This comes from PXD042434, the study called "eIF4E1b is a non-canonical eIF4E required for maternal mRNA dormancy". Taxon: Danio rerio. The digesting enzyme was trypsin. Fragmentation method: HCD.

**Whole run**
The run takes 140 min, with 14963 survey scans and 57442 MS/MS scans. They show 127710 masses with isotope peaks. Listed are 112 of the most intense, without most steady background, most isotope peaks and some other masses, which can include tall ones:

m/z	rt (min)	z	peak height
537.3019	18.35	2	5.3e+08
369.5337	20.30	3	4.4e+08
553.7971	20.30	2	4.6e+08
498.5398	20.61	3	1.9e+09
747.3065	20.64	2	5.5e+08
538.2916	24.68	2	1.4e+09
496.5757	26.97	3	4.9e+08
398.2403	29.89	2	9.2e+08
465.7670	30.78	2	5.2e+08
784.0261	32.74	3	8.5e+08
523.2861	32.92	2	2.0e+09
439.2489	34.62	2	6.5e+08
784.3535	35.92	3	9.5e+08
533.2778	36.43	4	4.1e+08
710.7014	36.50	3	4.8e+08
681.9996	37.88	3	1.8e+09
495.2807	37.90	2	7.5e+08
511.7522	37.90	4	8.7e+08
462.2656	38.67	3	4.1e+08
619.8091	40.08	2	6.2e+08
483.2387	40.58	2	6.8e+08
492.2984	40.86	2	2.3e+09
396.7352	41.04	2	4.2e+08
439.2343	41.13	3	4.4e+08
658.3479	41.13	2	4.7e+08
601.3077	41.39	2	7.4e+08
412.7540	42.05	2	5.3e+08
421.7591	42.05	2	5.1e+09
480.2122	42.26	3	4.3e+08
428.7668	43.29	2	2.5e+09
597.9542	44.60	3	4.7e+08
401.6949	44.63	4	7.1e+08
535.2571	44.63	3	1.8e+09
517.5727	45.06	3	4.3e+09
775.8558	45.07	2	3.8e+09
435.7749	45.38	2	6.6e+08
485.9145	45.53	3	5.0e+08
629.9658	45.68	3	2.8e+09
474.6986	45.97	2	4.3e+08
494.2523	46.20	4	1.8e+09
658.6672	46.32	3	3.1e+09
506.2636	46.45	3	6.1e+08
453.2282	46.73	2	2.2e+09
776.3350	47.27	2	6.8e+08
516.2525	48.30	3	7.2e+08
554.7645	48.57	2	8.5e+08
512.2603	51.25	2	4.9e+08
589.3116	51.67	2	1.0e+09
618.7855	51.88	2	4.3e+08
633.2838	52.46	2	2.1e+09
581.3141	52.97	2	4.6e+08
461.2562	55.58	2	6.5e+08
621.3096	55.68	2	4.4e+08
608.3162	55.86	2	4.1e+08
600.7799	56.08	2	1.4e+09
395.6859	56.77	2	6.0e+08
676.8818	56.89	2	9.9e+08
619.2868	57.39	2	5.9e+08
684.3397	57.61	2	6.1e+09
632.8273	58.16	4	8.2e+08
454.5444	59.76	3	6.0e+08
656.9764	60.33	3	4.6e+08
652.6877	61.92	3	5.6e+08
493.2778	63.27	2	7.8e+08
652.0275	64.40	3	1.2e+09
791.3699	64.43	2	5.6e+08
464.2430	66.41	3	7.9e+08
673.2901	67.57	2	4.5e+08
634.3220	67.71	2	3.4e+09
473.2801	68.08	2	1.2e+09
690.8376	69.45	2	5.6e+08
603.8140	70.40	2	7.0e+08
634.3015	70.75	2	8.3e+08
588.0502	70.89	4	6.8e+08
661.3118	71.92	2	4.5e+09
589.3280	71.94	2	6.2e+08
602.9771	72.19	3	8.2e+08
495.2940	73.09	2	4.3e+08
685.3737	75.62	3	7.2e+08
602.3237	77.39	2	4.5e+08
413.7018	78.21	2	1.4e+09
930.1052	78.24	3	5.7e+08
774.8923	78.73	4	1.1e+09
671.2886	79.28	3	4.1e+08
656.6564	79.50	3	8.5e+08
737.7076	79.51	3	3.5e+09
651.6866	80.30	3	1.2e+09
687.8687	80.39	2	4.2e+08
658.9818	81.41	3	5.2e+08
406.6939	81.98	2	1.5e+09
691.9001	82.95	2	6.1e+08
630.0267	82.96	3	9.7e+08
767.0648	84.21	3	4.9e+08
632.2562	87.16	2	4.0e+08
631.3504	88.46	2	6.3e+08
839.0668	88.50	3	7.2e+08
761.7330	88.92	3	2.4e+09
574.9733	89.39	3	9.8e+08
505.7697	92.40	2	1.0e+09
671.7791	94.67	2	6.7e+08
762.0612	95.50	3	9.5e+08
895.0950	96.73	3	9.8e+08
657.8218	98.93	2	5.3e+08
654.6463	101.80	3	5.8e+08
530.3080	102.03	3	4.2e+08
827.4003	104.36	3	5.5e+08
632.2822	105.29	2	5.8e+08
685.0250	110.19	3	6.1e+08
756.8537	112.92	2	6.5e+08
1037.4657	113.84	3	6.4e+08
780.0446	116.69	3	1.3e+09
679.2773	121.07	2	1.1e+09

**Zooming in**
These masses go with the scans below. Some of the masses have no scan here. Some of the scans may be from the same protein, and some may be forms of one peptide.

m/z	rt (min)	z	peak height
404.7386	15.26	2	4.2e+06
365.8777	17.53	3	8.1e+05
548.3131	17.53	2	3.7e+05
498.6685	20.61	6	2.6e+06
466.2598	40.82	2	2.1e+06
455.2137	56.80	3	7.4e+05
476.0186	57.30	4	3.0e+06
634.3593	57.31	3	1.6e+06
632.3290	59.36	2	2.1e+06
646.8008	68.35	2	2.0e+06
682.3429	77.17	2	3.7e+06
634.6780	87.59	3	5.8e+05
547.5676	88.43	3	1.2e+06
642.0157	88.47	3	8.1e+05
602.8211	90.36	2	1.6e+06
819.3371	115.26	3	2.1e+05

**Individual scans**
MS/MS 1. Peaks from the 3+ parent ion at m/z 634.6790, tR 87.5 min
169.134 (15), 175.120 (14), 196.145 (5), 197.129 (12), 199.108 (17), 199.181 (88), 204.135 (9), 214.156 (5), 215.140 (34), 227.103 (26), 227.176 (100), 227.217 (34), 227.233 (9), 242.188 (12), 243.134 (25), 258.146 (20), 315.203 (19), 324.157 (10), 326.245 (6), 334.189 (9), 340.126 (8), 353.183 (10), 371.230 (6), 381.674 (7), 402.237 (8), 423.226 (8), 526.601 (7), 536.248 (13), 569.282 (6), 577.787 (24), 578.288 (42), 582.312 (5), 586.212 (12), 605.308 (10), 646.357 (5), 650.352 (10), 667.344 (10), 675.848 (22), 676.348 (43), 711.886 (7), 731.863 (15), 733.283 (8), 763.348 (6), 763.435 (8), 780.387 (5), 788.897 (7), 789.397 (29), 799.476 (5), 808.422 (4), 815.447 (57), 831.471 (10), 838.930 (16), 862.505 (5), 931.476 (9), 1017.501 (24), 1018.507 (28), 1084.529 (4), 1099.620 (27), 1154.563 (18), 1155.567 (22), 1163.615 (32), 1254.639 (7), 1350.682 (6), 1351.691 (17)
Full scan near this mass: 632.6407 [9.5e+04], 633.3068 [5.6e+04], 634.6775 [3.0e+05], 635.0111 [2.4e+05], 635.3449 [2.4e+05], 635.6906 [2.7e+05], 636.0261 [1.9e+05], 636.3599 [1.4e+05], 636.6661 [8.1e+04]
Matched peaks: y1 at 175.120, a2 at 199.181, b2 at 227.176, internal PEP at 324.157, b3 at 326.245, internal PVH at 334.189, internal HSD at 340.126, internal VPEP at 423.226, internal PVHSD at 536.248, y10++ at 577.787, y5 at 605.308, y12++ at 675.848, y13-NH3++ at 731.863, y14-NH3++ at 780.387, y14++ at 788.897, y7 at 815.447, y9 at 1017.501, y9 isotope at 1018.507, y10 at 1154.563, y10 isotope at 1155.567, y12 at 1350.682
Match: ILVPEPVHSDPLGLMER, probability 0.99
From: DENN domain-containing protein 4C isoform X1 (dennd4c, A0A8M2BE44)

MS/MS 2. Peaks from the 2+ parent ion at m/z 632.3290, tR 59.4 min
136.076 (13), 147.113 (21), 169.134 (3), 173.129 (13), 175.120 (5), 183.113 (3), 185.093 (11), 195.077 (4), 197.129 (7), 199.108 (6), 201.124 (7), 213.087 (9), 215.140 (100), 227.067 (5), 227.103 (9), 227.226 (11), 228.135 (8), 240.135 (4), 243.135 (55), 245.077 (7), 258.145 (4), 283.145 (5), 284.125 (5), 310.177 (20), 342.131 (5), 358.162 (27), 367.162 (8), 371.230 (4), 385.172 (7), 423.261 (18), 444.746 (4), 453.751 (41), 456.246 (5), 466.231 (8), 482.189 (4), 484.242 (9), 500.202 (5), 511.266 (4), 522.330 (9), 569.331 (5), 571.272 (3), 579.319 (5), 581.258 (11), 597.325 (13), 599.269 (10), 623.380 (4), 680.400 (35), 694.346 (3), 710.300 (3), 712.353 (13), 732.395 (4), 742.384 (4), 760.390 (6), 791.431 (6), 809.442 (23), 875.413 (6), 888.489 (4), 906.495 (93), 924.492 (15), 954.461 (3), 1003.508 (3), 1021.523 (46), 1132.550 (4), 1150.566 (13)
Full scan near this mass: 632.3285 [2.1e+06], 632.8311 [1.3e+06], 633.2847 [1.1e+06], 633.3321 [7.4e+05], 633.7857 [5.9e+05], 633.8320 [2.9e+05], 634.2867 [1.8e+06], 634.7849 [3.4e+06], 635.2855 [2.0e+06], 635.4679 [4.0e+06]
Matched peaks: imm. Y at 136.076, y1 at 147.113, internal TV-CO at 173.129, internal TV-H2O at 183.113, internal DP-CO at 185.093, internal PE-CO at 199.108, internal TV at 201.124, internal DP at 213.087, a2 at 215.140, internal ED-H2O at 227.067, internal PE at 227.103, internal GTV-H2O at 240.135, b2 at 243.135, internal ED at 245.077, internal GTV at 258.145, internal PEG at 284.125, y2 at 310.177, internal EDP at 342.131, b3 at 358.162, internal GTVL at 371.230, internal PEGT at 385.172, y3 at 423.261, y8-H2O++ at 444.746, y8++ at 453.751, internal PEGTV at 484.242, y9++ at 511.266, y4 at 522.330, internal PEGTVL at 597.325, y5 at 623.380, y6 at 680.400, y7-H2O at 791.431, y7 at 809.442, y8-H2O at 888.489, y8 at 906.495, y9-H2O at 1003.508, y9 at 1021.523, y10-H2O at 1132.550, y10 at 1150.566
Match: LEDPEGTVLYK, probability 0.99
From: Transmembrane emp24 domain-containing protein 7 (tmed7, F1RAM9)

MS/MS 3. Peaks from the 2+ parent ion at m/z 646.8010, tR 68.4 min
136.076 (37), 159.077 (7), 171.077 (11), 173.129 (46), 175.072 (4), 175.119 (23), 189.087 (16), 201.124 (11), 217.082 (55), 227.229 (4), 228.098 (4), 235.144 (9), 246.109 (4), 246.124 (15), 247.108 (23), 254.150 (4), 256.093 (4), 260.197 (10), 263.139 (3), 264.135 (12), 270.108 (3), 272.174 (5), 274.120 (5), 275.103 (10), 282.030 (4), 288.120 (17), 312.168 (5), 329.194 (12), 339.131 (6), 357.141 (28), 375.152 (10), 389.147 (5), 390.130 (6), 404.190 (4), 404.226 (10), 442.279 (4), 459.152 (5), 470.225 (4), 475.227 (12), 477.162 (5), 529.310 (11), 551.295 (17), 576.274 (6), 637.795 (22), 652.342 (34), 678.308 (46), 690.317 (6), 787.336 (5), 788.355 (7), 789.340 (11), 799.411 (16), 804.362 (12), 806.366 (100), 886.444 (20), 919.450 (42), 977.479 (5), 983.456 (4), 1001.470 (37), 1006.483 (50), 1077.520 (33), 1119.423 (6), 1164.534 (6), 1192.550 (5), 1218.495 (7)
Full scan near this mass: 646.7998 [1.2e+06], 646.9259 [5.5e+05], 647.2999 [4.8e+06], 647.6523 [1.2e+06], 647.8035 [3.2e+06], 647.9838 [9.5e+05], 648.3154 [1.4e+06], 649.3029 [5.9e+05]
Matched peaks: imm. Y at 136.076, y1 at 175.119, a2 at 264.135, b2-H2O at 274.120, b2-NH3 at 275.103, b3-H2O at 389.147, b3-NH3 at 390.130, y4 at 404.226, b4-NH3 at 477.162, y5 at 551.295, parent-H2O++ at 637.795, y6 at 652.342, y7 at 799.411, y8 at 886.444, y9-H2O at 983.456, y9 at 1001.470, y10 at 1164.534
Match: QYDSFTFSAAR, probability 0.99
From: Transmembrane emp24 domain-containing protein 7 (tmed7, F1RAM9)

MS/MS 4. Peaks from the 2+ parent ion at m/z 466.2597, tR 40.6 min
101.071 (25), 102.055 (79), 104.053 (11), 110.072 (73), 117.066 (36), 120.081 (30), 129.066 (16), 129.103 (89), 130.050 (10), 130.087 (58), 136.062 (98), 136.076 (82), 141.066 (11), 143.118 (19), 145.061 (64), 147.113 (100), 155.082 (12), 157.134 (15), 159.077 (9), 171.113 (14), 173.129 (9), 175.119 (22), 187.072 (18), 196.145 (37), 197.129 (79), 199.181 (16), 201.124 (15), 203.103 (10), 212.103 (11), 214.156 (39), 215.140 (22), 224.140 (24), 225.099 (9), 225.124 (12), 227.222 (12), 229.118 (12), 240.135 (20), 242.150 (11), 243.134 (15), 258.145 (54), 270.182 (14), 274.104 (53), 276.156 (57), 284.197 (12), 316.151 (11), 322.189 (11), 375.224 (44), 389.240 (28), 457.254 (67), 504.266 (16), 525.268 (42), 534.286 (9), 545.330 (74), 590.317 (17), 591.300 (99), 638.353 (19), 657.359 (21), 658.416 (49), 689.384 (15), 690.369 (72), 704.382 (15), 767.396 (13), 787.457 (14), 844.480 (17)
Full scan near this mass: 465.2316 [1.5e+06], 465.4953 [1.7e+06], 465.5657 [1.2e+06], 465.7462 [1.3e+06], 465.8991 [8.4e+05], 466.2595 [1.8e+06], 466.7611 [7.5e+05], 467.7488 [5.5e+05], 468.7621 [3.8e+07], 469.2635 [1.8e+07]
Matched peaks: imm. E at 102.055, a2 at 117.066, y1-H2O at 129.103, y1-NH3 at 130.087, b2 at 145.061, y1 at 147.113, y2-H2O at 258.145, internal GIV at 270.182, b3 at 274.104, y2 at 276.156, internal LGI at 284.197, y3 at 375.224, parent-H2O++ at 457.254, y5 at 545.330, b7-H2O at 638.353, y6 at 658.416, b8-H2O at 767.396, y7 at 787.457, y8 at 844.480
Match: SGELGIVEK, probability 0.99
From: 3'(2'),5'-bisphosphate nucleotidase 1 isoform X1 (bpnt1, A0ACD6B7E4)

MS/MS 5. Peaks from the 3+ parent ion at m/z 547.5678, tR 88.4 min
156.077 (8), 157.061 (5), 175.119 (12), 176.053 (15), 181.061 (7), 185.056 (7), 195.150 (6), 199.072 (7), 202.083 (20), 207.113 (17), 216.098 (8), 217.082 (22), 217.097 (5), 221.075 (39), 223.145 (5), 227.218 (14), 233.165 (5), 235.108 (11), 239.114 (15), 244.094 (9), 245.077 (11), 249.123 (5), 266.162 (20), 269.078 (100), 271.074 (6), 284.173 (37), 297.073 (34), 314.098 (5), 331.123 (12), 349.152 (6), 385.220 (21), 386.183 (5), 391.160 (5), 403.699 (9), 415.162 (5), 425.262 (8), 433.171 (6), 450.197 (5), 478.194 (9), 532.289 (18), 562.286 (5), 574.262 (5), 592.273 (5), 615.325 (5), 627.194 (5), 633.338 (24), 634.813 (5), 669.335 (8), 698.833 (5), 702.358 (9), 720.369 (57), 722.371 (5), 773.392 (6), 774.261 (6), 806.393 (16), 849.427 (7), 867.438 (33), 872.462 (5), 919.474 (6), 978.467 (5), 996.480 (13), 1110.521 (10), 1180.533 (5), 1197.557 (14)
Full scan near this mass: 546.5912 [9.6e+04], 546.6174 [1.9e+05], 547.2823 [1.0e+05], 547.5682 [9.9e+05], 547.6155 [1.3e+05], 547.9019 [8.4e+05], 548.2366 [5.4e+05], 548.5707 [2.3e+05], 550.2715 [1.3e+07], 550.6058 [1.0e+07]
Matched peaks: internal SN at 202.083, internal FS-CO at 207.113, internal NE-CO at 216.098, internal FS-H2O at 217.097, internal FS at 235.108, internal TH at 239.114, internal NE at 244.094, internal TF at 249.123, y2-H2O at 266.162, a2 at 269.078, y2 at 284.173, b2 at 297.073, internal SNE at 331.123, internal FSN at 349.152, y3 at 385.220, internal FTH at 386.183, internal NEF at 391.160, internal FSNE at 478.194, y4 at 532.289, y5-H2O at 615.325, y5 at 633.338, y6-H2O at 702.358, y6 at 720.369, b6 at 774.261, y7-H2O at 849.427, y7 at 867.438, y8-H2O at 978.467, y8 at 996.480, y9 at 1110.521, y10-NH3 at 1180.533, y10 at 1197.557
Match: FC[+45.9877]FSNEFSTFTHK, probability 0.90
From: Transmembrane emp24 domain-containing protein 7 (tmed7, F1RAM9)

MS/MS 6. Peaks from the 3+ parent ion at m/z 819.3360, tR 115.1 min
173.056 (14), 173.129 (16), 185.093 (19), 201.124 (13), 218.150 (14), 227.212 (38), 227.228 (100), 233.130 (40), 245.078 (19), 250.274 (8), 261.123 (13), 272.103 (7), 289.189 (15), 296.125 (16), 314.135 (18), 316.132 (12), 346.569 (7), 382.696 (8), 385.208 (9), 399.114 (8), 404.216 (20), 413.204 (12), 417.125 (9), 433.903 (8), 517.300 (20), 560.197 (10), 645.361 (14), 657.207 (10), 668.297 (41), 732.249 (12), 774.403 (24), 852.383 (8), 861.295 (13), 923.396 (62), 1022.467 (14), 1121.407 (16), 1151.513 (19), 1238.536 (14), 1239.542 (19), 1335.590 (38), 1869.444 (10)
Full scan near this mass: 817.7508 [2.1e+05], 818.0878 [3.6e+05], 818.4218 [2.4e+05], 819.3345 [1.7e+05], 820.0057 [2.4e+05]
Matched peaks: b2 at 173.056, internal PS at 185.093, y2-NH3 at 201.124, y2 at 218.150, internal PY-CO at 233.130, internal DE at 245.078, internal PY at 261.123, y3 at 289.189, internal PSE-H2O at 296.125, internal PSE at 314.135, internal EW at 316.132, b4-H2O at 399.114, y4 at 404.216, internal PSEV at 413.204, b4 at 417.125, y5 at 517.300, internal EDEW at 560.197, y6 at 645.361, y12++ at 668.297, b6 at 732.249, y7 at 774.403, b7 at 861.295, y8 at 923.396, y9 at 1022.467, b9 at 1121.407, y10 at 1151.513, y11 at 1238.536, y11 isotope at 1239.542, y12 at 1335.590
Match: GDEDEWEPYPSEVC[+45.9877]EQLDAAK, probability 0.90
From: Poly [ADP-ribose] polymerase 2 isoform X1 (parp2, A0AC58G8W9)

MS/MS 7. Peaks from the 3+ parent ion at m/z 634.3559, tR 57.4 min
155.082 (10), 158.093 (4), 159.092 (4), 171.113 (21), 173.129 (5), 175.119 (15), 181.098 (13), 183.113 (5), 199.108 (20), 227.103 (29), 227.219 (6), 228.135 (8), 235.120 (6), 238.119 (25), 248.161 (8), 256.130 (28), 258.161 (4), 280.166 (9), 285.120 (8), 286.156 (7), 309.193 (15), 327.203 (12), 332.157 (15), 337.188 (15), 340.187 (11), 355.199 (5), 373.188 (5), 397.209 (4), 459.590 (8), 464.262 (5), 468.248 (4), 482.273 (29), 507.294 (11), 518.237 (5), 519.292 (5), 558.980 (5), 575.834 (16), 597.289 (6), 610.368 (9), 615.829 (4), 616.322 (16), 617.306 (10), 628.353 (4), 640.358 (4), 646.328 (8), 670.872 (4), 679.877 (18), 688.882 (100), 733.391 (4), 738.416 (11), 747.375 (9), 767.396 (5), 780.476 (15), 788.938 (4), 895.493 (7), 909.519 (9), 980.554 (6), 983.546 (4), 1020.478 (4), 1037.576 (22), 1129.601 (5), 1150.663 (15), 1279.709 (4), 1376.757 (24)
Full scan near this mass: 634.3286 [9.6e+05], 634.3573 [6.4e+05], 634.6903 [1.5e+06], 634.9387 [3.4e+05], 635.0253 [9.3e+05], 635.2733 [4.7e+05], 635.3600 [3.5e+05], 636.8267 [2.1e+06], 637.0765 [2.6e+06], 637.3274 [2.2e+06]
Matched peaks: internal GP at 155.082, b2 at 171.113, internal PT-H2O at 181.098, internal PT at 199.108, internal PE at 227.103, b3 at 228.135, internal PH at 235.120, internal GPT-H2O at 238.119, y2 at 248.161, internal GPT at 256.130, internal PEL at 340.187, internal GPTV at 355.199, internal PELG at 397.209, y4-H2O at 464.262, internal PELGA at 468.248, y4 at 482.273, b6-H2O at 507.294, y10++ at 519.292, y11++ at 575.834, internal PELGAE at 597.289, y5 at 610.368, parent-H2O+++ at 628.353, y12++ at 640.358, y13-H2O++ at 679.877, y13++ at 688.882, b8-H2O at 733.391, y14++ at 738.416, y7 at 780.476, y15++ at 788.938, y8 at 909.519, y9 at 980.554, y10 at 1037.576, y11 at 1150.663, y12 at 1279.709, y13 at 1376.757
Match: GLGPTVPELGAEGLKPHTK, probability 0.99
From: Isochorismatase domain-containing protein 2 (isoc2, A0JME6)

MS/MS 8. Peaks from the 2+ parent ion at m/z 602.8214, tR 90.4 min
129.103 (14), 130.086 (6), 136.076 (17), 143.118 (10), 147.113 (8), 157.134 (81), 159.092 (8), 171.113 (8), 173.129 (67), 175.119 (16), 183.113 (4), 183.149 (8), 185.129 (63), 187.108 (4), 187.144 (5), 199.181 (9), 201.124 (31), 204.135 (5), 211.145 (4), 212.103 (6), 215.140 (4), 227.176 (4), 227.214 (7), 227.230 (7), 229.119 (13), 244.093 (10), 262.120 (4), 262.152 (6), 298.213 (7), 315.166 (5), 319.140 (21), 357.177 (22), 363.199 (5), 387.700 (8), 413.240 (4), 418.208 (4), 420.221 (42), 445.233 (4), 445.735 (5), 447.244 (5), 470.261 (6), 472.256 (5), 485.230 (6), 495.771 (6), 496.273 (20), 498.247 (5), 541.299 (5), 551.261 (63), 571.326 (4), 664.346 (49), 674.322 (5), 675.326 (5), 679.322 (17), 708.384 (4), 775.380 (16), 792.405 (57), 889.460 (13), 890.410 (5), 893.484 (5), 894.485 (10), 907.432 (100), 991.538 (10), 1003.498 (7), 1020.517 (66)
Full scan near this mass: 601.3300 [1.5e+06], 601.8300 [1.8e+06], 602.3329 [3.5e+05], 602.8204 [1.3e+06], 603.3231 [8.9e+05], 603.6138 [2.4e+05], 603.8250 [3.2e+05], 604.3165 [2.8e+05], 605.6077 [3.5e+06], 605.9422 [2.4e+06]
Matched peaks: a2 at 157.134, y1 at 175.119, b2 at 185.129, internal LL-CO at 199.181, internal LD-CO at 201.124, internal LL at 227.176, internal LD at 229.119, internal DQ at 244.093, y2 at 262.152, b3 at 298.213, internal LDQ at 357.177, y3 at 363.199, y7-H2O++ at 387.700, b4 at 413.240, y4 at 420.221, internal LLDQ at 470.261, b5 at 541.299, y5 at 551.261, y6 at 664.346, y7-NH3 at 775.380, y7 at 792.405, y8-NH3 at 890.410, y8 at 907.432, y9-NH3 at 1003.498, y9 at 1020.517
Match: ALLDQLMGTSR, probability 0.99
From: LUC7-like (S. cerevisiae) (luc7l, Q6IQD4)

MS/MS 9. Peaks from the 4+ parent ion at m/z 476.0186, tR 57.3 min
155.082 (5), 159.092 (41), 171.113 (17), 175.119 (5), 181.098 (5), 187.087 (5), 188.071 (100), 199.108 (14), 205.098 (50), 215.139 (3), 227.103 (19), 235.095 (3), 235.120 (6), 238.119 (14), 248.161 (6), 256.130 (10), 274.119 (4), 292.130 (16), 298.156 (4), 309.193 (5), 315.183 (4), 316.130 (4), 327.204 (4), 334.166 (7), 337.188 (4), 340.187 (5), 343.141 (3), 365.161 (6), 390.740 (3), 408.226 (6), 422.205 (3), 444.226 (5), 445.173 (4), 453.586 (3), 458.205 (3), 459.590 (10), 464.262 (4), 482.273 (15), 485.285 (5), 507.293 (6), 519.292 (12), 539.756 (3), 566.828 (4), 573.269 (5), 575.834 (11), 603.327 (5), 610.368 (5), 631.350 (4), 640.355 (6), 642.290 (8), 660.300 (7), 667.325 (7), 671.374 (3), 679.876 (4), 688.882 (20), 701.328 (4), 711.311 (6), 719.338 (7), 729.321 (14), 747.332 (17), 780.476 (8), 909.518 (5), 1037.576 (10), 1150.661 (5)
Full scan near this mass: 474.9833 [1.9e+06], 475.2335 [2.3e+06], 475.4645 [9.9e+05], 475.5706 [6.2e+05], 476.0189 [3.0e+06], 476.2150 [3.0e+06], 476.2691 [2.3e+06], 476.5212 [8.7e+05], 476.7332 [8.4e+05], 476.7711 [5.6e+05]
The same neutral mass as scan 7, in a different charge state and at about the same time. The peaks in common include scan 7's y7, y8, y10, y10++, y11, y11++, y12++ and y13++.
Matched peaks: b2 at 171.113, internal GPT-H2O at 238.119, y2 at 248.161, internal GPT at 256.130, internal PEL at 340.187, y7++ at 390.740, b5-H2O at 408.226, y13+++ at 459.590, y4-H2O at 464.262, y4 at 482.273, b6-H2O at 507.293, y10++ at 519.292, y11-H2O++ at 566.828, y11++ at 575.834, y5 at 610.368, y12-H2O++ at 631.350, y12++ at 640.355, y13-H2O++ at 679.876, y13++ at 688.882, y7 at 780.476, y8 at 909.518, y10 at 1037.576, y11 at 1150.661
Match: GLGPTVPELGAEGLKPHTK, probability 0.99
From: Isochorismatase domain-containing protein 2 (isoc2, A0JME6)

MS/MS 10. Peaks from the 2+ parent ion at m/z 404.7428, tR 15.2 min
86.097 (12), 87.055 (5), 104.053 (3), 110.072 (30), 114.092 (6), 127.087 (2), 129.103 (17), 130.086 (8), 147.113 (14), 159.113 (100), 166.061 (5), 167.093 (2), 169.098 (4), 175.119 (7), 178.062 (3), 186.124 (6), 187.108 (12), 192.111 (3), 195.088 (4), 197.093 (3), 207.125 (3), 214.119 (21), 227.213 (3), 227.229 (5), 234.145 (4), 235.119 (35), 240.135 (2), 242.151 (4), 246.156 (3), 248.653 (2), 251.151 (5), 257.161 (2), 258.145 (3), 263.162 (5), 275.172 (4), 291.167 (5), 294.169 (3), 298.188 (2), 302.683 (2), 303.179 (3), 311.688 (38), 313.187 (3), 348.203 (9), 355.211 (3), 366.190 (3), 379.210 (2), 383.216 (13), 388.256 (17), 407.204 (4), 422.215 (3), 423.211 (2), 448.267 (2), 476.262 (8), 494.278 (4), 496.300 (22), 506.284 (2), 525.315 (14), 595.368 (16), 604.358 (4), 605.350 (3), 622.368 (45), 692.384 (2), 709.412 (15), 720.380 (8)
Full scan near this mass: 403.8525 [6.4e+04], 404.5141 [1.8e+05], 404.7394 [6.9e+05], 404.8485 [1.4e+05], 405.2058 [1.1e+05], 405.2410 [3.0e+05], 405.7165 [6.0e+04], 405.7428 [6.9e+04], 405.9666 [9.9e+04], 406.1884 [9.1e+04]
Matched peaks: imm. L/I at 86.097, imm. N at 87.055, imm. H at 110.072, y1 at 175.119, a2 at 186.124, b2-NH3 at 197.093, b2 at 214.119, y2 at 246.156, y4++ at 248.653, y5++ at 298.188, b3 at 313.187, y6++ at 355.211, y3-NH3 at 366.190, y3 at 383.216, y4 at 496.300, y5 at 595.368, y6-NH3 at 692.384, y6 at 709.412
Match: VNVIHAR, probability 0.95
From: AP-2 complex subunit mu-B (ap2m1b, Q7ZW98) (or a close relative)

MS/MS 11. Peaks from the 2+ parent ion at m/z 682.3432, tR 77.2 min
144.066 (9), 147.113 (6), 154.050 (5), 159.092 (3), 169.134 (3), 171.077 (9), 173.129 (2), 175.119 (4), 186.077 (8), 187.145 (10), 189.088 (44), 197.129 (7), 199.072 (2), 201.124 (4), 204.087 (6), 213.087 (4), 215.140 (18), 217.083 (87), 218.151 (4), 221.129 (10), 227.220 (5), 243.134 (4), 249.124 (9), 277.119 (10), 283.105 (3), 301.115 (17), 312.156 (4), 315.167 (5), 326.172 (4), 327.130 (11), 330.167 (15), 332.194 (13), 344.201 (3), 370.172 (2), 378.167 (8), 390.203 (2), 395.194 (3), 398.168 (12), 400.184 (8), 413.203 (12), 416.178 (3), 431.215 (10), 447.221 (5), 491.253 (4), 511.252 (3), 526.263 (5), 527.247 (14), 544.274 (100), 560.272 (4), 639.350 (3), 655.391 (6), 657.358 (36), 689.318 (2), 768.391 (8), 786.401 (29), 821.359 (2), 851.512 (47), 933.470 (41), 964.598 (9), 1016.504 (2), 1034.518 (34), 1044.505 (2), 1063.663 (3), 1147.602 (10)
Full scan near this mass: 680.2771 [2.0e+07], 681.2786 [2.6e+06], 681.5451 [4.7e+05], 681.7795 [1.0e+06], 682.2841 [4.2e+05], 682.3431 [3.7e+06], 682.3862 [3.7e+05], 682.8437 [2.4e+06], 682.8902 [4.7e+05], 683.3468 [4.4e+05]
Matched peaks: y1 at 147.113, internal LT-CO at 187.145, a2 at 189.088, internal LT-H2O at 197.129, b2-H2O at 199.072, y2-NH3 at 201.124, internal PD at 213.087, internal LT at 215.140, b2 at 217.083, y2 at 218.151, internal TF-CO at 221.129, internal EL at 243.134, internal TF at 249.124, internal FE at 277.119, internal DNA at 301.115, b3-H2O at 312.156, y3-NH3 at 315.167, internal LPD at 326.172, internal PDN at 327.130, b3 at 330.167, y3 at 332.194, internal TFE at 378.167, internal FEL at 390.203, internal PDNA at 398.168, b4-H2O at 413.203, b4 at 431.215, y4 at 447.221, internal ELTF at 491.253, y5-H2O at 526.263, y5-NH3 at 527.247, y5 at 544.274, b5-H2O at 560.272, y6-H2O at 639.350, y6 at 657.358, b6-H2O at 689.318, y7-H2O at 768.391, y7 at 786.401, y8 at 933.470, y9-H2O at 1016.504, y9 at 1034.518, y10 at 1147.602
Match: SELTFELPDNAK, probability 0.99
From: Transmembrane emp24 domain-containing protein 7 (tmed7, F1RAM9)

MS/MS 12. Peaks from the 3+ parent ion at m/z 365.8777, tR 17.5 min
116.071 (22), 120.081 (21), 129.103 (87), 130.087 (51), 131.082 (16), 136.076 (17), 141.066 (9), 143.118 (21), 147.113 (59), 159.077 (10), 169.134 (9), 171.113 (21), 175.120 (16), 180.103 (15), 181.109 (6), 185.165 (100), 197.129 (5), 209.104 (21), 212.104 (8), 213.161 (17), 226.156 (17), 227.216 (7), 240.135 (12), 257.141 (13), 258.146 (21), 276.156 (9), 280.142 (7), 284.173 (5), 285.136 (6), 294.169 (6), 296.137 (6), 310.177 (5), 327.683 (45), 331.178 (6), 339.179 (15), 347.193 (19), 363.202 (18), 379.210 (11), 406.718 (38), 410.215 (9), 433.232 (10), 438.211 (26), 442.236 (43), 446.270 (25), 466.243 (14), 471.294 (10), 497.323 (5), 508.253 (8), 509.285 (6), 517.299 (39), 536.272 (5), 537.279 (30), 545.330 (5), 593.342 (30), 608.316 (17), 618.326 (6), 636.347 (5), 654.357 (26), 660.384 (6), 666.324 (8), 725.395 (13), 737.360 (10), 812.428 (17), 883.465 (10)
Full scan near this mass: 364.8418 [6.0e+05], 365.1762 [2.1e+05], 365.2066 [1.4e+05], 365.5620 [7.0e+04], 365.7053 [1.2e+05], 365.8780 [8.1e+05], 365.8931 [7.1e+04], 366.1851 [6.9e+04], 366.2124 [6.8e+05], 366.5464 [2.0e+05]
Matched peaks: y1-H2O at 129.103, y1-NH3 at 130.087, internal AS-CO at 131.082, internal AS-H2O at 141.066, internal VA-CO at 143.118, y1 at 147.113, internal AS at 159.077, internal VA at 171.113, internal AH-CO at 181.109, a2 at 185.165, internal AH at 209.104, b2 at 213.161, y2-H2O at 258.146, y2 at 276.156, internal AHA at 280.142, internal SAH at 296.137, y6++ at 327.683, y3 at 347.193, y7++ at 363.202, internal AHAV at 379.210, y8++ at 406.718, y9-H2O++ at 433.232, y9++ at 442.236, y5 at 517.299, y6-H2O at 636.347, y6 at 654.357, y7 at 725.395, y8 at 812.428, y9 at 883.465
Match: LVASAHAVAEK, probability 0.99
From: 3'(2'),5'-bisphosphate nucleotidase 1 isoform X1 (bpnt1, A0ACD6B7E4)

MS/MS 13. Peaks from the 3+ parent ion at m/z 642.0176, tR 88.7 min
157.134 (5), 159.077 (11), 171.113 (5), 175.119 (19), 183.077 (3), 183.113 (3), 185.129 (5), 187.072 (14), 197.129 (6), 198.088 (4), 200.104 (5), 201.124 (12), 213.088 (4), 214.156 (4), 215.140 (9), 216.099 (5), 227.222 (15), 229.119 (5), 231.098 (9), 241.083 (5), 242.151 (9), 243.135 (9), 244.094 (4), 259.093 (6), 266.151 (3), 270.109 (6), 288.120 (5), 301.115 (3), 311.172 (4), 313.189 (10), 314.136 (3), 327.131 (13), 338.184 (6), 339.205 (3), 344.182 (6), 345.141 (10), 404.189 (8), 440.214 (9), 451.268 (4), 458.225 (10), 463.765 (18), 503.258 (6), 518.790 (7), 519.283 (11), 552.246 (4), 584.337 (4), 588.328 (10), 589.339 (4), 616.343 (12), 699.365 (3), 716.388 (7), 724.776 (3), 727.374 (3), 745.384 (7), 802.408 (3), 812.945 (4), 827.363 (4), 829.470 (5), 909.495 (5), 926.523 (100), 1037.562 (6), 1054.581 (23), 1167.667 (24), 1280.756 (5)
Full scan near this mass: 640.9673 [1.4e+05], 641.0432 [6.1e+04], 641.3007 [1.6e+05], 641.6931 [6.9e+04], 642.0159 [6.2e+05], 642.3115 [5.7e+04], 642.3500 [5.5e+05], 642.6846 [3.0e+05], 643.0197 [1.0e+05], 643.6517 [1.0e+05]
Matched peaks: a2 at 159.077, internal LG at 171.113, y1 at 175.119, b2 at 187.072, internal GGT-H2O at 198.088, internal DL-CO at 201.124, internal TE-H2O at 213.088, internal LQ-CO at 214.156, internal EI-CO at 215.140, internal GGT at 216.099, internal DL at 229.119, internal TE at 231.098, internal LQ at 242.151, internal EI at 243.135, internal GTE-H2O at 270.109, internal GTE at 288.120, y2 at 338.184, internal LQP at 339.205, internal TEI at 344.182, internal GGTE at 345.141, y3 at 451.268, y7++ at 463.765, y8-NH3++ at 519.283, y9++ at 584.337, y4 at 588.328, y5-NH3 at 699.365, y5 at 716.388, y14++ at 812.945, y6 at 829.470, y7-NH3 at 909.495, y7 at 926.523, y8-NH3 at 1037.562, y8 at 1054.581, y9 at 1167.667, y10 at 1280.756
Match: ADLGGTEILQPLQHIYR, probability 0.99
From: Zgc:92481 (vwa5a, Q66HV5)

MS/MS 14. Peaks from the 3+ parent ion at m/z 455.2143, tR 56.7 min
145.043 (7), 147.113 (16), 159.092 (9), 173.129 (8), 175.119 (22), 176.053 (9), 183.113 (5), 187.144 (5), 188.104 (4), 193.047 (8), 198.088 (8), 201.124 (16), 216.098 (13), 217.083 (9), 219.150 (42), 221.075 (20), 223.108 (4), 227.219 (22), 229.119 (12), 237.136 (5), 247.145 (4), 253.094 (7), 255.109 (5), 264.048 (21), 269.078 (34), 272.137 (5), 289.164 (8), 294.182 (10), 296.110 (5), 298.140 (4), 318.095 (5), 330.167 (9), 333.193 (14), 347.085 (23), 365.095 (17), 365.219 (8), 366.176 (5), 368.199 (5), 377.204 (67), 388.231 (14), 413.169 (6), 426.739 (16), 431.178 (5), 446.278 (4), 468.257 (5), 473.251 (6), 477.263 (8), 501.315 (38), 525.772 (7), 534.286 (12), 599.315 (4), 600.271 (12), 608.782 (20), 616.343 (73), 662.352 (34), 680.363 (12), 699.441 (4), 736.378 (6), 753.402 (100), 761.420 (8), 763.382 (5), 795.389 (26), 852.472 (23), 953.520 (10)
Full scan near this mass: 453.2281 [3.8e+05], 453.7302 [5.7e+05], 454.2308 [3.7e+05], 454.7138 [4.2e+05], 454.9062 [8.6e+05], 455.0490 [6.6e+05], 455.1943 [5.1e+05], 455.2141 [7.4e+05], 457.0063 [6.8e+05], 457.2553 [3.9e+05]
Matched peaks: internal TV-CO at 173.129, y1 at 175.119, internal TV-H2O at 183.113, internal NT-CO at 188.104, internal NT-H2O at 198.088, internal TV at 201.124, internal NT at 216.098, internal DI at 229.119, internal VH at 237.136, internal HD at 253.094, internal C[+45.9877]N at 264.048, a2 at 269.078, y2-NH3 at 272.137, y2 at 289.164, internal C[+45.9877]NT-H2O at 347.085, internal C[+45.9877]NT at 365.095, internal HDI at 366.176, y6-H2O++ at 368.199, y6++ at 377.204, y3 at 388.231, y7++ at 426.739, y8-H2O++ at 468.257, y8++ at 477.263, y4 at 501.315, y9-NH3++ at 525.772, y9++ at 534.286, y5-NH3 at 599.315, y10-NH3++ at 600.271, y10++ at 608.782, y5 at 616.343, y6-NH3 at 736.378, y6 at 753.402, y7 at 852.472, y8 at 953.520
Match: FC[+45.9877]NTVHDIVNR, probability 0.90
From: Cleavage and polyadenylation specificity factor subunit 3 (cpsf3, Q6DRG6)

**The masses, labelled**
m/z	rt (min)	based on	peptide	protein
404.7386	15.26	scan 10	VNVIHAR	ap2m1b (or a close relative)
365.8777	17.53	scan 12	LVASAHAVAEK	bpnt1
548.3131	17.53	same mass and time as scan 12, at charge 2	LVASAHAVAEK	bpnt1
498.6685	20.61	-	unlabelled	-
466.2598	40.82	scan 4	SGELGIVEK	bpnt1
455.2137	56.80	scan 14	FC[+45.9877]NTVHDIVNR	cpsf3
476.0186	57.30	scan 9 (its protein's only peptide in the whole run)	GLGPTVPELGAEGLKPHTK	isoc2 (rests on one peptide)
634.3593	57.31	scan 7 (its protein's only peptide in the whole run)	GLGPTVPELGAEGLKPHTK	isoc2 (rests on one peptide)
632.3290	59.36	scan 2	LEDPEGTVLYK	tmed7
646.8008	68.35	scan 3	QYDSFTFSAAR	tmed7
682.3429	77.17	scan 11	SELTFELPDNAK	tmed7
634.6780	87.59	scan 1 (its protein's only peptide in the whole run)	ILVPEPVHSDPLGLMER	dennd4c (rests on one peptide)
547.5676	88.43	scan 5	FC[+45.9877]FSNEFSTFTHK	tmed7
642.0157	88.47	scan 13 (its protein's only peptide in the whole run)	ADLGGTEILQPLQHIYR	vwa5a (rests on one peptide)
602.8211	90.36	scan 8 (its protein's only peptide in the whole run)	ALLDQLMGTSR	luc7l (rests on one peptide)
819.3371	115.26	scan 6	GDEDEWEPYPSEVC[+45.9877]EQLDAAK	parp2

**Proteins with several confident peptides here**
- Scans 2, 3, 5 and 11: 4 peptides of Transmembrane emp24 domain-containing protein 7 (tmed7, F1RAM9). These scans cover residues 27-38, 69-79, 84-94 and 100-112 of its 216 residues.
- Scans 4 and 12: 2 peptides of 3'(2'),5'-bisphosphate nucleotidase 1 isoform X1 (bpnt1, A0ACD6B7E4). These scans cover residues 11-21 and 32-40 of its 331 residues.